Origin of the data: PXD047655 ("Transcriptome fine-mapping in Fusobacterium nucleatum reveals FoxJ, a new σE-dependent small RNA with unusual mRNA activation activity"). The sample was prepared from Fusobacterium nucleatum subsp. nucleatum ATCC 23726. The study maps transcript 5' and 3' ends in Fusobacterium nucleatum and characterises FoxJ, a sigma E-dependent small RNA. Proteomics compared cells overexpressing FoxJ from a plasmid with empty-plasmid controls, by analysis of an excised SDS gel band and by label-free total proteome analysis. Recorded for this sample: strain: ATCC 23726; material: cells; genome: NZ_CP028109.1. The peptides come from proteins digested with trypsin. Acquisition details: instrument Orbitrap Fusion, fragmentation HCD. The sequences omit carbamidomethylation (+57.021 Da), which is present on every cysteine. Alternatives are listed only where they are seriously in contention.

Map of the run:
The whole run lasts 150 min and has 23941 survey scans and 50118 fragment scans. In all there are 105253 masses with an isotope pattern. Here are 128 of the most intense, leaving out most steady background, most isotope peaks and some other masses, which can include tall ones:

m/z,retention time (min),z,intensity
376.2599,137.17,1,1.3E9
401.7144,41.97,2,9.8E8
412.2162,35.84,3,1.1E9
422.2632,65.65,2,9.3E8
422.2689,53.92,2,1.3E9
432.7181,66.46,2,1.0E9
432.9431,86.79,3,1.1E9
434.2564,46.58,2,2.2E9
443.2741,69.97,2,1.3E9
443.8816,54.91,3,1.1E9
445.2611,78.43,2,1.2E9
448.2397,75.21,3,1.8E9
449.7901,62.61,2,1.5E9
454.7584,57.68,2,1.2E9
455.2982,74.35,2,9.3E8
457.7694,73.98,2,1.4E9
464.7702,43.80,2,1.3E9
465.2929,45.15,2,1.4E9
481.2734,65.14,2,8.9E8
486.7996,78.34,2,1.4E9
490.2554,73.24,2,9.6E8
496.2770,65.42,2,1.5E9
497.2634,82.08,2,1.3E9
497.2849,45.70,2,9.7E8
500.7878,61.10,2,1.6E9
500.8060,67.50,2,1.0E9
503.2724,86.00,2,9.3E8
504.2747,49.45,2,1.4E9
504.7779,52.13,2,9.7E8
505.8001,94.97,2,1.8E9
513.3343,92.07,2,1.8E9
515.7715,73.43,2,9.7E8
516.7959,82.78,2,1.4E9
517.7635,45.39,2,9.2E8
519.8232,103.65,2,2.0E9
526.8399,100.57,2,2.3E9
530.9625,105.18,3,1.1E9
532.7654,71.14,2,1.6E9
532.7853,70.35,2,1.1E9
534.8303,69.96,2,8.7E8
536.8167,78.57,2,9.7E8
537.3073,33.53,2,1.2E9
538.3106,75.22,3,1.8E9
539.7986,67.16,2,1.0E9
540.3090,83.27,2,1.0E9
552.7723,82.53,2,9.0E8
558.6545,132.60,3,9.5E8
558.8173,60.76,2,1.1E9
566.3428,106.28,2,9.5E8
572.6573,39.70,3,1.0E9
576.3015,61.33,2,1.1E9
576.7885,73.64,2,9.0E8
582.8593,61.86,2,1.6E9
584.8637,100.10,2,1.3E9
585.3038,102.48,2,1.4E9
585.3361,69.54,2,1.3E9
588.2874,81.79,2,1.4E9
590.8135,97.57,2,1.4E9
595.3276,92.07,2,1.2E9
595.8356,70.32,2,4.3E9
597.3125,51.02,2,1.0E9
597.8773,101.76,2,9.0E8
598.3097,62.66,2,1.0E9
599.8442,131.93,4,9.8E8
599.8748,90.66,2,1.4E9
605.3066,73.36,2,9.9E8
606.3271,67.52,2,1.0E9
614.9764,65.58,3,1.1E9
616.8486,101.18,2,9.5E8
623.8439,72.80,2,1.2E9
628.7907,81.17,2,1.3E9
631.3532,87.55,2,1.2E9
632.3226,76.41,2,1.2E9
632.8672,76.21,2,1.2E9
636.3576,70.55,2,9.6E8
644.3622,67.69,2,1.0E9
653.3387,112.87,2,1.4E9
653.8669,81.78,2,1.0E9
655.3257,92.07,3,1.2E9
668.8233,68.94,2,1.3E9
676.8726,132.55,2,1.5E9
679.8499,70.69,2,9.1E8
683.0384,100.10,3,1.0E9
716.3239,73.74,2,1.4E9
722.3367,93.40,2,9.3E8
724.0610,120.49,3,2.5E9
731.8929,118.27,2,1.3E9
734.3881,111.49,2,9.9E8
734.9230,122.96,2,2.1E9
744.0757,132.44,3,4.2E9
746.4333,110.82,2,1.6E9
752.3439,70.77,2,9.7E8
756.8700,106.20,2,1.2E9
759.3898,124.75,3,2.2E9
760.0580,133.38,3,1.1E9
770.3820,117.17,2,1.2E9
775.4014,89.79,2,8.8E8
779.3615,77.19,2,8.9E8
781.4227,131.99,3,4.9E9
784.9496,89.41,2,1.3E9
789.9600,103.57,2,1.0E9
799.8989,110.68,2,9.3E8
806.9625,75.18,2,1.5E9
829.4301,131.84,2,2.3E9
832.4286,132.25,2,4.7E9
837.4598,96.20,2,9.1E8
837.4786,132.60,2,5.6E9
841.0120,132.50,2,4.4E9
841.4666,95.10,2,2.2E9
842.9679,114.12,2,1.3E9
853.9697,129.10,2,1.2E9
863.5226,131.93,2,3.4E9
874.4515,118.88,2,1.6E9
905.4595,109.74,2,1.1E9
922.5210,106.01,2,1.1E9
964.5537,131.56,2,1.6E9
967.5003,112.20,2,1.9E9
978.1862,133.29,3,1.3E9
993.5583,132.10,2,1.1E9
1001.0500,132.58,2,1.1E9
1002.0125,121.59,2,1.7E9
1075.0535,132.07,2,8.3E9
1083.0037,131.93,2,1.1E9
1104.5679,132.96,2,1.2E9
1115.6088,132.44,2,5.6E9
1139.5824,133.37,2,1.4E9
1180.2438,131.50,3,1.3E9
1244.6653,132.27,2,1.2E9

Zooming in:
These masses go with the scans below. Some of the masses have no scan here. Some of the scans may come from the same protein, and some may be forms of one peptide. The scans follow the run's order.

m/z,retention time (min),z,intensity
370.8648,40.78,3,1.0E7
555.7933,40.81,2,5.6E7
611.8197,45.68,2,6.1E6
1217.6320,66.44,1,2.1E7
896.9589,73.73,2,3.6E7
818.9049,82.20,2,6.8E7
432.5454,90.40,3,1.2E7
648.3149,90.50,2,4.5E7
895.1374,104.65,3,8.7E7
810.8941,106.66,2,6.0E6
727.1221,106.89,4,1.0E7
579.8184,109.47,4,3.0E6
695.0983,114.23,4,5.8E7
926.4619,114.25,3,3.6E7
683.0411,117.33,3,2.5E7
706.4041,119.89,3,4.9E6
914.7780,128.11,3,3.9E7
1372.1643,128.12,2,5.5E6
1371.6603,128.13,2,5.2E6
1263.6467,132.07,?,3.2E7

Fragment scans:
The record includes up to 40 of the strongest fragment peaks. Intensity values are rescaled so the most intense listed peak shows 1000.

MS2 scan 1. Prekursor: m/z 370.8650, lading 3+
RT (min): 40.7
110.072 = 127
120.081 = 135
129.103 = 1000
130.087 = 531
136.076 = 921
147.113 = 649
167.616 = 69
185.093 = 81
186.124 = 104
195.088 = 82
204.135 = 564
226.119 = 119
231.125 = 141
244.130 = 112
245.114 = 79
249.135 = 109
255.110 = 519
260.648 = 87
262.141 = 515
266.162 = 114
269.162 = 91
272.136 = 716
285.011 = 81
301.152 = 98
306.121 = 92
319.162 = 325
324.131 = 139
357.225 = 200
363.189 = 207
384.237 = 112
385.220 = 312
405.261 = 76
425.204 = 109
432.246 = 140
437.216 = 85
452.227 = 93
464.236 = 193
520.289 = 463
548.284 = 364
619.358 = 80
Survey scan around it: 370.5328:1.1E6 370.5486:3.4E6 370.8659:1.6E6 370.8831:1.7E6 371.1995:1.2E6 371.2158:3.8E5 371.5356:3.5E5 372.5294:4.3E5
Best candidate: DRIYVTTDK [99%]
Protein: Glucose-6-phosphate isomerase (pgi, Q8RHH5)
Identified fragments: y1 = 147.113 | y2 = 262.141 | y3 = 363.189 | y4 = 464.236 | b2 = 272.136 | b3 = 385.220 | b4 = 548.284 | y1-H2O = 129.103 | y1-NH3 = 130.087 | y2-H2O = 244.130 | y2-NH3 = 245.114 | b2-NH3 = 255.110 | a3 = 357.225 | a4 = 520.289 | immonium Y = 136.076

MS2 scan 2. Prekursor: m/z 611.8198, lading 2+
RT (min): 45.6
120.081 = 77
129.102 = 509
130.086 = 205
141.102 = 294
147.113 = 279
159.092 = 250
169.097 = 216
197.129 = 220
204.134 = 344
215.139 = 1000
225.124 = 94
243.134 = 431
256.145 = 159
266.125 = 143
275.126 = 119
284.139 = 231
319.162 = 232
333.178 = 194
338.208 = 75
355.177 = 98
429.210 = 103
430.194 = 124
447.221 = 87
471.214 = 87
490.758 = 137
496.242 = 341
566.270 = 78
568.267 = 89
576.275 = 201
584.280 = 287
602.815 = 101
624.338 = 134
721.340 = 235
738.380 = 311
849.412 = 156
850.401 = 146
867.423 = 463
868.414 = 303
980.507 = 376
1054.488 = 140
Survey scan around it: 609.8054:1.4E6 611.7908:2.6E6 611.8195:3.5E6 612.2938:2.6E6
Best candidate: ELLENKYGEK [99%]
Protein: Glucose-6-phosphate isomerase (pgi, Q8RHH5)
Identified fragments: y1 = 147.113 | y3 = 333.178 | y4 = 496.242 | y5 = 624.338 | y6 = 738.380 | y7 = 867.423 | y8 = 980.507 | y8²⁺ = 490.758 | b2 = 243.134 | y1-H2O = 129.102 | y1-NH3 = 130.086 | y7-H2O = 849.412 | y7-NH3 = 850.401 | b2-H2O = 225.124 | b3-H2O = 338.208 | a2 = 215.139 | precursor-H2O²⁺ = 602.815

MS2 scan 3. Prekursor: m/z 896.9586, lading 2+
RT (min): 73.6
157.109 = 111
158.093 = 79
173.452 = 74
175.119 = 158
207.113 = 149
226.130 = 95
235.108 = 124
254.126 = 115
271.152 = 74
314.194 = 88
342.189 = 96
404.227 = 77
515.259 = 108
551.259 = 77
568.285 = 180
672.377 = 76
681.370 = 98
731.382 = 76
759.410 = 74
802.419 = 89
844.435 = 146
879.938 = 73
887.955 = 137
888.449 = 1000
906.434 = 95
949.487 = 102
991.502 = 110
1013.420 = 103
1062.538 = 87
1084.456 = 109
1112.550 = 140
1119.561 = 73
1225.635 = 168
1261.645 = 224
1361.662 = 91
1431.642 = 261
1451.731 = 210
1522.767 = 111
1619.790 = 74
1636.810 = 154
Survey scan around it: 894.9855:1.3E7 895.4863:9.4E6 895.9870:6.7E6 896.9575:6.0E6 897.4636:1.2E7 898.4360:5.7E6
Best candidate: RNAPEIYFAGQNISGR [50%]; RNAPEIYFAGQNLSGR [50%]
Leucine and isoleucine cannot be told apart here.
Protein: Glucose-6-phosphate isomerase (pgi, Q8RHH5)
Identified fragments (top candidate): y1 = 175.119 | y7 = 731.382 | y8 = 802.419 | y9 = 949.487 | y10 = 1112.550 | y11 = 1225.635 | y13 = 1451.731 | y14 = 1522.767 | y15 = 1636.810 | b2 = 271.152 | b3 = 342.189 | b5 = 568.285 | b6 = 681.370 | b7 = 844.435 | b8 = 991.502 | b9 = 1062.538 | b10 = 1119.561 | b12 = 1361.662 | y1-H2O = 157.109 | y1-NH3 = 158.093 | y15-NH3 = 1619.790 | b2-NH3 = 254.126 | b5-NH3 = 551.259 | a3 = 314.194 | precursor-H2O²⁺ = 887.955 | precursor-NH3²⁺ = 888.449

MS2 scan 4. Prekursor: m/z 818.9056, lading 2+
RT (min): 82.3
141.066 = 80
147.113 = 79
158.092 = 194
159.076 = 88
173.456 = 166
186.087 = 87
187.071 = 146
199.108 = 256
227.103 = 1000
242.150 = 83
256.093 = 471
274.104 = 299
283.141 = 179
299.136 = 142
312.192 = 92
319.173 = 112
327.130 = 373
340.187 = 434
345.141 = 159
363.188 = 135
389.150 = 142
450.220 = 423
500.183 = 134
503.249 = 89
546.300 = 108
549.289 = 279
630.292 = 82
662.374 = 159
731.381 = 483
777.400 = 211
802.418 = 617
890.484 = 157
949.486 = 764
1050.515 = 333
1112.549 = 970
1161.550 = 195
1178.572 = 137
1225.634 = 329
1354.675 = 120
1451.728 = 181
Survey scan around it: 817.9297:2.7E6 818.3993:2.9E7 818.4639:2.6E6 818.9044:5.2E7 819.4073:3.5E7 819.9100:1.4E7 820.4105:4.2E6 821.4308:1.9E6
Best candidate: NAPEIYFAGQNISGR [50%]; NAPEIYFAGQNLSGR [50%]
Leucine and isoleucine cannot be told apart here.
Protein: Glucose-6-phosphate isomerase (pgi, Q8RHH5)
Identified fragments (top candidate): y3 = 319.173 | y5 = 546.300 | y7 = 731.381 | y8 = 802.418 | y9 = 949.486 | y10 = 1112.549 | y11 = 1225.634 | y12 = 1354.675 | y13 = 1451.728 | b2 = 186.087 | b3 = 283.141 | a2 = 158.092 | int(PEI) = 340.187 | int(PEIY) = 503.249
Apparently also in the isolation window: ADSALQCIDIVSSEK, 2+, precursor 818.40. Ions: y1 = 147.113 | b2 = 187.071 | b3 = 274.104 | b4 = 345.141 | y3 = 363.188 | y4 = 450.220 | y5 = 549.289 | y6 = 662.374 | y7 = 777.400 | y8 = 890.484 | y9 = 1050.515 | y10 = 1178.572

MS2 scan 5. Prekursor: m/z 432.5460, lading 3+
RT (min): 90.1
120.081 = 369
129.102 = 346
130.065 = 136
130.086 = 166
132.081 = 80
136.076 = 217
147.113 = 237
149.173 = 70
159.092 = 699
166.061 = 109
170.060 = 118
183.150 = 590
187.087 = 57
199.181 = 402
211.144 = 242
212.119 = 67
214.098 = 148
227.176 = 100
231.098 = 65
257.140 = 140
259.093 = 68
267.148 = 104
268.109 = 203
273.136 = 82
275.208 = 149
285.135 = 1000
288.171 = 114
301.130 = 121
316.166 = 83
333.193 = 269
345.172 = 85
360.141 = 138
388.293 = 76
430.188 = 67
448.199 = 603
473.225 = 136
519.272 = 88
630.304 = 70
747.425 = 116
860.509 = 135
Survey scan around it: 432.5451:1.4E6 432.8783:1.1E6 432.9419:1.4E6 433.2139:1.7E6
Best candidate: FHYISEWWK [99%]
Protein: Glucose-6-phosphate isomerase (pgi, Q8RHH5)
Identified fragments: y1 = 147.113 | y2 = 333.193 | y3 = 519.272 | b2 = 285.135 | b3 = 448.199 | y1-H2O = 129.102 | y1-NH3 = 130.086 | y2-NH3 = 316.166 | b3-H2O = 430.188 | b5-H2O = 630.304 | a2 = 257.140 | int(HY-CO) = 273.136 | int(HY) = 301.130 | immonium F = 120.081 | immonium Y = 136.076 | immonium W = 159.092

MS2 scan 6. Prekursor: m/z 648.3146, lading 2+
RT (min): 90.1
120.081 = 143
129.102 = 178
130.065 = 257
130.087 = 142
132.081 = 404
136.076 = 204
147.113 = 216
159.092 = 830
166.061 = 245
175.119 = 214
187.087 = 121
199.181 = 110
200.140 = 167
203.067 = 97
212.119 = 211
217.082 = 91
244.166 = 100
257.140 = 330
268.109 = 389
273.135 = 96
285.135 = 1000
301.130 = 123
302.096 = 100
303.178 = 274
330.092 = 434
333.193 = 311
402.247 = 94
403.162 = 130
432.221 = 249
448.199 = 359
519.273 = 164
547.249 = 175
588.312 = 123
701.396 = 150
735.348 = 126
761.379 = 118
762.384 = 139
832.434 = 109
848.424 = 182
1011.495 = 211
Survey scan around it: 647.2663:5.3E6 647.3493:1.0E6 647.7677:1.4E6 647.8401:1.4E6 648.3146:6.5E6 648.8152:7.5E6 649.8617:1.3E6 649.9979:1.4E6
Same neutral mass as scan 5, in a different charge state and at about the same time. Recurring here: that scan's b2, b3, y1, y2 and y3.
Best candidate: FHYISEWWK [99%]
Protein: Glucose-6-phosphate isomerase (pgi, Q8RHH5)
Identified fragments: y1 = 147.113 | y2 = 333.193 | y3 = 519.273 | y5 = 735.348 | y7 = 1011.495 | b2 = 285.135 | b3 = 448.199 | y1-H2O = 129.102 | y1-NH3 = 130.087 | a2 = 257.140 | int(SE) = 217.082 | int(HY-CO) = 273.135 | int(HY) = 301.130 | int(SEW) = 403.162 | immonium F = 120.081 | immonium Y = 136.076 | immonium W = 159.092
Apparently also in the isolation window: YDWMIADQVR, 2+, precursor 648.81. Ions: y1 = 175.119 | y3 = 402.247 | y5 = 588.312 | y6 = 701.396 | y7 = 832.434

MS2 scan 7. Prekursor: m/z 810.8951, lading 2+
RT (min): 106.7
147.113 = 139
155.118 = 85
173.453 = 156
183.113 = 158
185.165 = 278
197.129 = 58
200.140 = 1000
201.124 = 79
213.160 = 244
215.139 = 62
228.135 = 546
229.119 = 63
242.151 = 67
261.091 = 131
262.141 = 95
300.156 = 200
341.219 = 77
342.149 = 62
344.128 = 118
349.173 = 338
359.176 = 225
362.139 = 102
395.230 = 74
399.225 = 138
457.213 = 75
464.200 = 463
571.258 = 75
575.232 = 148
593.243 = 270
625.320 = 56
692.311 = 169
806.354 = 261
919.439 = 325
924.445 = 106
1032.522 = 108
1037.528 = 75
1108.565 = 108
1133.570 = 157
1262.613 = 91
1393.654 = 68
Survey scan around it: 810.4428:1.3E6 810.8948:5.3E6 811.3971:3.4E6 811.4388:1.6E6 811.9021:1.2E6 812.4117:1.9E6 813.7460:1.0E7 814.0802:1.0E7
Best candidate: NLMETILNVEN[Deamidated]SDK [99%]
Protein: Glucose-6-phosphate isomerase (pgi, Q8RHH5)
Identified fragments: y1 = 147.113 | y2 = 262.141 | y3 = 349.173 | y4 = 464.200 | y5 = 593.243 | y6 = 692.311 | y7 = 806.354 | y8 = 919.439 | y9 = 1032.522 | y10 = 1133.570 | y11 = 1262.613 | y12 = 1393.654 | b2 = 228.135 | b3 = 359.176 | y5-H2O = 575.232 | b3-NH3 = 342.149 | b5-H2O = 571.258 | a2 = 200.140 | int(TI-H2O) = 197.129 | int(VE-CO) = 201.124 | int(TI) = 215.139 | int(VE) = 229.119 | int(ME) = 261.091 | int(ILN) = 341.219 | int(MET-H2O) = 344.128 | int(MET) = 362.139

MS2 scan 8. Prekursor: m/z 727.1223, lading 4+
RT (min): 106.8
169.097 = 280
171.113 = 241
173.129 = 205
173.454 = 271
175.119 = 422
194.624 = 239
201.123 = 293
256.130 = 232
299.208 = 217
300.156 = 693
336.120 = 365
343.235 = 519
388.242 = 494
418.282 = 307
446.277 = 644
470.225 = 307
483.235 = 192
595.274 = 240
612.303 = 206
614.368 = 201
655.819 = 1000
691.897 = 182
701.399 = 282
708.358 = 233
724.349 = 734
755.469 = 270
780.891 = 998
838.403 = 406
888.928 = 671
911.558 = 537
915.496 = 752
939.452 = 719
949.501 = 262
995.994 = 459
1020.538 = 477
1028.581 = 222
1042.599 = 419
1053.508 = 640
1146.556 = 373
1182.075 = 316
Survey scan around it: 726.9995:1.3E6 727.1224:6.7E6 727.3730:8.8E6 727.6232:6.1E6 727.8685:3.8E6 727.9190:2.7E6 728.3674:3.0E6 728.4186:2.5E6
Best candidate: KGIFPASVDLTTDLHSMGQYIQDGRR [99%]
Protein: Glucose-6-phosphate isomerase (pgi, Q8RHH5)
Identified fragments: y1 = 175.119 | y3 = 388.242 | y3²⁺ = 194.624 | y10²⁺ = 612.303 | y11²⁺ = 655.819 | y12²⁺ = 724.349 | y12³⁺ = 483.235 | y13²⁺ = 780.891 | y14²⁺ = 838.403 | y15²⁺ = 888.928 | y16²⁺ = 939.452 | y17²⁺ = 995.994 | y18²⁺ = 1053.508 | y20²⁺ = 1146.556 | y21²⁺ = 1182.075 | b3 = 299.208 | b4 = 446.277 | b6 = 614.368 | b7 = 701.399 | b9 = 915.496 | b10 = 1028.581 | b2-NH3 = 169.097 | a4 = 418.282 | int(PAS) = 256.130 | int(PASVD) = 470.225
Apparently also in the isolation window: IGEIMGVAVEIPVK, 2+, precursor 727.92. Ions: b2 = 171.113 | b3 = 300.156 | y3 = 343.235 | y7 = 755.469 | y9 = 911.558 | y10 = 1042.599

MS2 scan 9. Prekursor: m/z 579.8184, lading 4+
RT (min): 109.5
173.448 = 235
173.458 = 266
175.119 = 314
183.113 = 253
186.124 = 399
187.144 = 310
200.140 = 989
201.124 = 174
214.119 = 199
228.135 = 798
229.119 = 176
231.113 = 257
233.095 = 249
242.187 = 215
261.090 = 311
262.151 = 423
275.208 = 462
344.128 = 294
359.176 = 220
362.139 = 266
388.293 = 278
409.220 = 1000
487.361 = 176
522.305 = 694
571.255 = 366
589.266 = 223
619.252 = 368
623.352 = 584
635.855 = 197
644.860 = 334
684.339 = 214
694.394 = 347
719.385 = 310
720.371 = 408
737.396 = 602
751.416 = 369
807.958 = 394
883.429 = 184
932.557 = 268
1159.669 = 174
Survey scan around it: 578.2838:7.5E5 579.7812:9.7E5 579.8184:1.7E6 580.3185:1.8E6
Relative to scan 7, the neutral mass is about 695.47 Da heavier. Shared peaks include scan 7's b2 and b3. Moved by the same mass: scan 7's y4 to 1159.669 (y10 here).
Best candidate: NLMETILNVENSDKDIVIKK [99%]
Protein: Glucose-6-phosphate isomerase (pgi, Q8RHH5)
Identified fragments: y2 = 275.208 | y3 = 388.293 | y4 = 487.361 | y10 = 1159.669 | y11²⁺ = 644.860 | y12²⁺ = 694.394 | y13²⁺ = 751.416 | y14²⁺ = 807.958 | b2 = 228.135 | b3 = 359.176 | b5 = 589.266 | y11-H2O²⁺ = 635.855 | b5-H2O = 571.255 | b6-H2O = 684.339 | a2 = 200.140 | int(MET-H2O) = 344.128 | int(MET) = 362.139

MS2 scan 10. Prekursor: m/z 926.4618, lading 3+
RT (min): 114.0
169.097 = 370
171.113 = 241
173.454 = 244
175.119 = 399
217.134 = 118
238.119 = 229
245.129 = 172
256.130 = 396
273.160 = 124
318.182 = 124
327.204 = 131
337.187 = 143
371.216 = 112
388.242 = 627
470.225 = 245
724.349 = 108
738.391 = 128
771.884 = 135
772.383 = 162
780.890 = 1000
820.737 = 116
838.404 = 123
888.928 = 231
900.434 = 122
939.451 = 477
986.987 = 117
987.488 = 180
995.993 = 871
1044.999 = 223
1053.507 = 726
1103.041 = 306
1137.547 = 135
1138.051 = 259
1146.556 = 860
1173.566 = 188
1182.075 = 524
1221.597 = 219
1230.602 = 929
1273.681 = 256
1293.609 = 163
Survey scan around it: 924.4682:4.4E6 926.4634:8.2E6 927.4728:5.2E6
Relative to scan 8, this peptide measures about 128.10 Da lighter. Recurring here: that scan's y13²⁺, y14²⁺, y15²⁺, y16²⁺, y17²⁺, y18²⁺, y20²⁺ and y21²⁺. Shifted by that mass: scan 8's b3 to 171.113 (b2 here), b4 to 318.182 (b3 here).
Best candidate: GIFPASVDLTTDLHSMGQYIQDGRR [99%]
Protein: Glucose-6-phosphate isomerase (pgi, Q8RHH5)
Identified fragments: y1 = 175.119 | y3 = 388.242 | y12²⁺ = 724.349 | y13²⁺ = 780.890 | y14²⁺ = 838.404 | y15²⁺ = 888.928 | y16²⁺ = 939.451 | y17²⁺ = 995.993 | y18²⁺ = 1053.507 | y19²⁺ = 1103.041 | y20²⁺ = 1146.556 | y21²⁺ = 1182.075 | y22²⁺ = 1230.602 | y22³⁺ = 820.737 | b2 = 171.113 | b3 = 318.182 | b21²⁺ = 1138.051 | y3-NH3 = 371.216 | y11-NH3 = 1293.609 | y13-H2O²⁺ = 771.884 | y13-NH3²⁺ = 772.383 | y17-H2O²⁺ = 986.987 | y17-NH3²⁺ = 987.488 | y18-NH3²⁺ = 1044.999 | y20-H2O²⁺ = 1137.547 | y21-NH3²⁺ = 1173.566 | y22-H2O²⁺ = 1221.597 | int(PA) = 169.097 | int(FP-CO) = 217.134 | int(PAS-H2O) = 238.119 | int(FP) = 245.129 | int(PAS) = 256.130 | int(PASVD) = 470.225

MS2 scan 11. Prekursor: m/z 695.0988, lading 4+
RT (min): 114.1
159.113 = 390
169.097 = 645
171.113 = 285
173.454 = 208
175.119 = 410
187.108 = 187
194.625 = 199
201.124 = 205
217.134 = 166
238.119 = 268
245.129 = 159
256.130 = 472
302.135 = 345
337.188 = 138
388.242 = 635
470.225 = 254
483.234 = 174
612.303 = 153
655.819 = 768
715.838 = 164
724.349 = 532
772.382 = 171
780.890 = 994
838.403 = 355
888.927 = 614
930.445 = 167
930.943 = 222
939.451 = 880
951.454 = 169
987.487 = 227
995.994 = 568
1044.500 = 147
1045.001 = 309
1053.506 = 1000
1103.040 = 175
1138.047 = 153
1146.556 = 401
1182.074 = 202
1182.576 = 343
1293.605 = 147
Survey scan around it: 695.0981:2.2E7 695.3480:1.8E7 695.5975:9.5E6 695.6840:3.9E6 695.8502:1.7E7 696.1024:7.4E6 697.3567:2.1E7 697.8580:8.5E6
Same neutral mass as scan 10, at another charge and at about the same time. The peaks in common include that scan's y14²⁺, y15²⁺, y16²⁺, y17²⁺, y18²⁺, y19²⁺, y20²⁺ and y21²⁺.
Best candidate: GIFPASVDLTTDLHSMGQYIQDGRR [99%]
Protein: Glucose-6-phosphate isomerase (pgi, Q8RHH5)
Identified fragments: y1 = 175.119 | y3 = 388.242 | y3²⁺ = 194.625 | y10²⁺ = 612.303 | y11²⁺ = 655.819 | y12²⁺ = 724.349 | y12³⁺ = 483.234 | y13²⁺ = 780.890 | y14²⁺ = 838.403 | y15²⁺ = 888.927 | y16²⁺ = 939.451 | y17²⁺ = 995.994 | y18²⁺ = 1053.506 | y19²⁺ = 1103.040 | y20²⁺ = 1146.556 | y21²⁺ = 1182.074 | b2 = 171.113 | y11-NH3 = 1293.605 | y12-NH3²⁺ = 715.838 | y13-NH3²⁺ = 772.382 | y16-H2O²⁺ = 930.445 | y16-NH3²⁺ = 930.943 | y17-NH3²⁺ = 987.487 | y18-H2O²⁺ = 1044.500 | y18-NH3²⁺ = 1045.001 | int(SV-CO) = 159.113 | int(PA) = 169.097 | int(SV) = 187.108 | int(FP-CO) = 217.134 | int(PAS-H2O) = 238.119 | int(FP) = 245.129 | int(PAS) = 256.130 | int(SVD) = 302.135 | int(PASVD) = 470.225 | y21²⁺ M+1 = 1182.576

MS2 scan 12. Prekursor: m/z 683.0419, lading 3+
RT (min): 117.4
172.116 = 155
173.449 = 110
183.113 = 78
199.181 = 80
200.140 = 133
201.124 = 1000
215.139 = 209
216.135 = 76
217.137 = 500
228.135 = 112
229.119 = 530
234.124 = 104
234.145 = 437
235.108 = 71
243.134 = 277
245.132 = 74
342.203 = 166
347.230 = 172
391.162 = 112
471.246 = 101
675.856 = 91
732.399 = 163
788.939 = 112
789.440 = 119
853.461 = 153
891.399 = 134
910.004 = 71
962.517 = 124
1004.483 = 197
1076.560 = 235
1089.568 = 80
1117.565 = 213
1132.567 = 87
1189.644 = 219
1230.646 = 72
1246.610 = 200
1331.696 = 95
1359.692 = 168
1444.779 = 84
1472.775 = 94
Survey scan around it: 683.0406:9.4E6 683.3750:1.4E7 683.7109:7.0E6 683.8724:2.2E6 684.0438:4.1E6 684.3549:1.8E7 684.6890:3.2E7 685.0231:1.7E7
Best candidate: DLIEIIGERDFSVNVISK [45%]; DLIEIIGDRDFSVNIISK [45%]
More than one peptide fits the precursor and some of the fragments.
Identified fragments (top candidate): y2 = 234.145 | y3 = 347.230 | y12²⁺ = 675.856 | y13²⁺ = 732.399 | y14²⁺ = 788.939 | y15²⁺ = 853.461 | y16²⁺ = 910.004 | b2 = 229.119 | b3 = 342.203 | b4 = 471.246 | y2-H2O = 216.135 | y4-NH3²⁺ = 215.139 | a2 = 201.124 | int(FS) = 235.108 | int(IE) = 243.134 | y14²⁺ M+1 = 789.440

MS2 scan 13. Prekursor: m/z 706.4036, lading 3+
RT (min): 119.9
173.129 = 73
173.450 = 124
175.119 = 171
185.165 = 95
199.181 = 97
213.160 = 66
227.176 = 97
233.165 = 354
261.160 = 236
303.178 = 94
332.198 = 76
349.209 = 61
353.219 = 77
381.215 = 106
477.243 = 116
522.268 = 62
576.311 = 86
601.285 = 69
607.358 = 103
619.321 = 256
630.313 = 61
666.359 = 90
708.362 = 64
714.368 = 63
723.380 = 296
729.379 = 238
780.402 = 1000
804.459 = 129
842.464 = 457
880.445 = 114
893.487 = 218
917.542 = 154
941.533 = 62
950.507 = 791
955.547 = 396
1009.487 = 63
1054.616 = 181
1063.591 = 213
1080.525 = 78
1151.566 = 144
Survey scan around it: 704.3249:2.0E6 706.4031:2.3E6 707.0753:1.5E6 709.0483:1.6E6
Best candidate: IKADSDVLIVIGIGGSYLGAR [99%]
Protein: Glucose-6-phosphate isomerase (pgi, Q8RHH5)
Identified fragments: y1 = 175.119 | y3 = 303.178 | y6 = 666.359 | y7 = 723.380 | y8 = 780.402 | y9 = 893.487 | y10 = 950.507 | y11 = 1063.591 | b6 = 630.313 | b7 = 729.379 | b8 = 842.464 | b9 = 955.547 | b10 = 1054.616 | int(VL-CO) = 185.165 | int(LI-CO) = 199.181 | int(VL) = 213.160 | int(LI) = 227.176

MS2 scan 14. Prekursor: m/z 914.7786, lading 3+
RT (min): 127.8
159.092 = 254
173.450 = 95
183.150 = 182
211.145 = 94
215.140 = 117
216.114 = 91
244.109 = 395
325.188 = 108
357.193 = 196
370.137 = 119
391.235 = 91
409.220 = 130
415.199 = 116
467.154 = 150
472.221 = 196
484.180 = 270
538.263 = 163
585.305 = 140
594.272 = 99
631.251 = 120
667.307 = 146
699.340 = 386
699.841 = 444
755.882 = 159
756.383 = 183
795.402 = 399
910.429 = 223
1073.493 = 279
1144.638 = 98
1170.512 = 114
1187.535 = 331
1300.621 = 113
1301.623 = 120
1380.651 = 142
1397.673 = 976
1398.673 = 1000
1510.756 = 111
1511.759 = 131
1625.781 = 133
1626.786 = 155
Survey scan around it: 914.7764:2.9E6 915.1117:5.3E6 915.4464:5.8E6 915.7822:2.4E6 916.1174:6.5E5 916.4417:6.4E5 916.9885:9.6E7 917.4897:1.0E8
Best candidate: SGAGNNFLGWLDLPINYDKEEFSR [90%]
Protein: Glucose-6-phosphate isomerase (pgi, Q8RHH5)
Identified fragments: y3 = 409.220 | y4 = 538.263 | y5 = 667.307 | y6 = 795.402 | y7 = 910.429 | y8 = 1073.493 | y9 = 1187.535 | y9²⁺ = 594.272 | y10 = 1300.621 | y11 = 1397.673 | y11²⁺ = 699.340 | y12 = 1510.756 | y12²⁺ = 755.882 | y13 = 1625.781 | y9-NH3 = 1170.512 | y11-NH3 = 1380.651 | b5-NH3 = 370.137 | b6-NH3 = 484.180 | b7-NH3 = 631.251 | int(LP-CO) = 183.150 | int(LP) = 211.145 | int(GW-CO) = 216.114 | int(GW) = 244.109 | int(PIN) = 325.188 | int(LGW) = 357.193 | int(WLD) = 415.199 | int(GWLD) = 472.221 | immonium W = 159.092 | y11²⁺ M+1 = 699.841 | y12²⁺ M+1 = 756.383 | y10 M+1 = 1301.623 | y11 M+1 = 1398.673 | y12 M+1 = 1511.759 | y13 M+1 = 1626.786

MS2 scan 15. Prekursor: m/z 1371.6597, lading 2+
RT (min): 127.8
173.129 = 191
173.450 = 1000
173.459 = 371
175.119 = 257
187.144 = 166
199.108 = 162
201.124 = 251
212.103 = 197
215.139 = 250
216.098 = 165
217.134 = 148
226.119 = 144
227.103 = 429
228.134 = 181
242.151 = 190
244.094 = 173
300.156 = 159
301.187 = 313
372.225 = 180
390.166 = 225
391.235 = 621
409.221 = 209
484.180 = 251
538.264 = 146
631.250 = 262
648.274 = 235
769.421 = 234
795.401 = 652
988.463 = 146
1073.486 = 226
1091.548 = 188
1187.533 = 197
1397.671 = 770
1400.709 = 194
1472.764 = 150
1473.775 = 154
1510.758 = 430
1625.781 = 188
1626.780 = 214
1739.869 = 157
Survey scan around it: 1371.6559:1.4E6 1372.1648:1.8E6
Same neutral mass as scan 14, at another charge and at about the same time. The peaks in common include scan 14's y3, y4, y6, y8, y9, y11, y12 and y13.
Best candidate: SGAGNNFLGWLDLPINYDKEEFSR [90%]
Protein: Glucose-6-phosphate isomerase (pgi, Q8RHH5)
Identified fragments: y1 = 175.119 | y3 = 409.221 | y4 = 538.264 | y6 = 795.401 | y8 = 1073.486 | y9 = 1187.533 | y11 = 1397.671 | y12 = 1510.758 | y13 = 1625.781 | b3 = 216.098 | b7 = 648.274 | b6-NH3 = 484.180 | b7-NH3 = 631.250 | y13 M+1 = 1626.780

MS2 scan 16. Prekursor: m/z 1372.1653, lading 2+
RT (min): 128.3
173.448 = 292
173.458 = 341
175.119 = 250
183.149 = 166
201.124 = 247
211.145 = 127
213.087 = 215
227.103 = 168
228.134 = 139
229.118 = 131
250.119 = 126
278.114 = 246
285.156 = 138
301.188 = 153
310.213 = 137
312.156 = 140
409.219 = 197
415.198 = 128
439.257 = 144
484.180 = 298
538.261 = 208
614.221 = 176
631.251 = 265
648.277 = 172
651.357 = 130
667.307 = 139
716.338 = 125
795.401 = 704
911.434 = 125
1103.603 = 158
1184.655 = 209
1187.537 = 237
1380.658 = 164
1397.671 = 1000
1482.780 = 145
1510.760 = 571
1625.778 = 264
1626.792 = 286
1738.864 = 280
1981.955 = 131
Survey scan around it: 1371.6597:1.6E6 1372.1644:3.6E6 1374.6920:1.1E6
Best candidate: SGAGNNFLGWLDLPINYDKEEFSR as its M+1 isotope [90%]
Protein: Glucose-6-phosphate isomerase (pgi, Q8RHH5)
Identified fragments: y1 = 175.119 | y3 = 409.219 | y4 = 538.261 | y5 = 667.307 | y6 = 795.401 | y9 = 1187.537 | y11 = 1397.671 | y12 = 1510.760 | y13 = 1625.778 | y14 = 1738.864 | y16 = 1981.955 | b7 = 648.277 | y11-NH3 = 1380.658 | b6-NH3 = 484.180 | b7-NH3 = 631.251 | int(LP-CO) = 183.149 | int(LD-CO) = 201.124 | int(LP) = 211.145 | int(IN) = 228.134 | int(LD) = 229.118 | int(NY-CO) = 250.119 | int(NY) = 278.114 | int(WLD) = 415.198 | int(LDLP) = 439.257 | y13 M+1 = 1626.792

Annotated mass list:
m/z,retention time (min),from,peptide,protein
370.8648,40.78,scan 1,DRIYVTTDK,pgi
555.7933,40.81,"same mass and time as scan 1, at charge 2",DRIYVTTDK,pgi
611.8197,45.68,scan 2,ELLENKYGEK,pgi
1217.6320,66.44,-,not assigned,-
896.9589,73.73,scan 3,RNAPEIYFAGQNISGR (I or L uncertain),pgi
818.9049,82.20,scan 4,NAPEIYFAGQNISGR (I or L uncertain),pgi
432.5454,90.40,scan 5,FHYISEWWK,pgi
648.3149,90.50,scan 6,FHYISEWWK,pgi
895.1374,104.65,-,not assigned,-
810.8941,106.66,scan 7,NLMETILNVEN[Deamidated]SDK,pgi
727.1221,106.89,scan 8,KGIFPASVDLTTDLHSMGQYIQDGRR,pgi
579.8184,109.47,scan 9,NLMETILNVENSDKDIVIKK,pgi
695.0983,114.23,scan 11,GIFPASVDLTTDLHSMGQYIQDGRR,pgi
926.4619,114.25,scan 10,GIFPASVDLTTDLHSMGQYIQDGRR,pgi
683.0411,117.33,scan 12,DLIEIIGERDFSVNVISK (only a guess),-
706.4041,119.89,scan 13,IKADSDVLIVIGIGGSYLGAR,pgi
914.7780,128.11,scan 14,SGAGNNFLGWLDLPINYDKEEFSR,pgi
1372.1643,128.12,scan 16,SGAGNNFLGWLDLPINYDKEEFSR as its M+1 isotope,pgi
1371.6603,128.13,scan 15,SGAGNNFLGWLDLPINYDKEEFSR,pgi
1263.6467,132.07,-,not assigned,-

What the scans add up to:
- Scans 1, 2, 3, 4, 5, 6, 7, 8, 9, 10, 11, 13, 14, 15 and 16: 11 peptides of Glucose-6-phosphate isomerase (pgi, Q8RHH5). These scans cover residues 38-61, 69-89, 108-123, 160-169, 172-180, 275-283 and 295-340 of its 448 residues.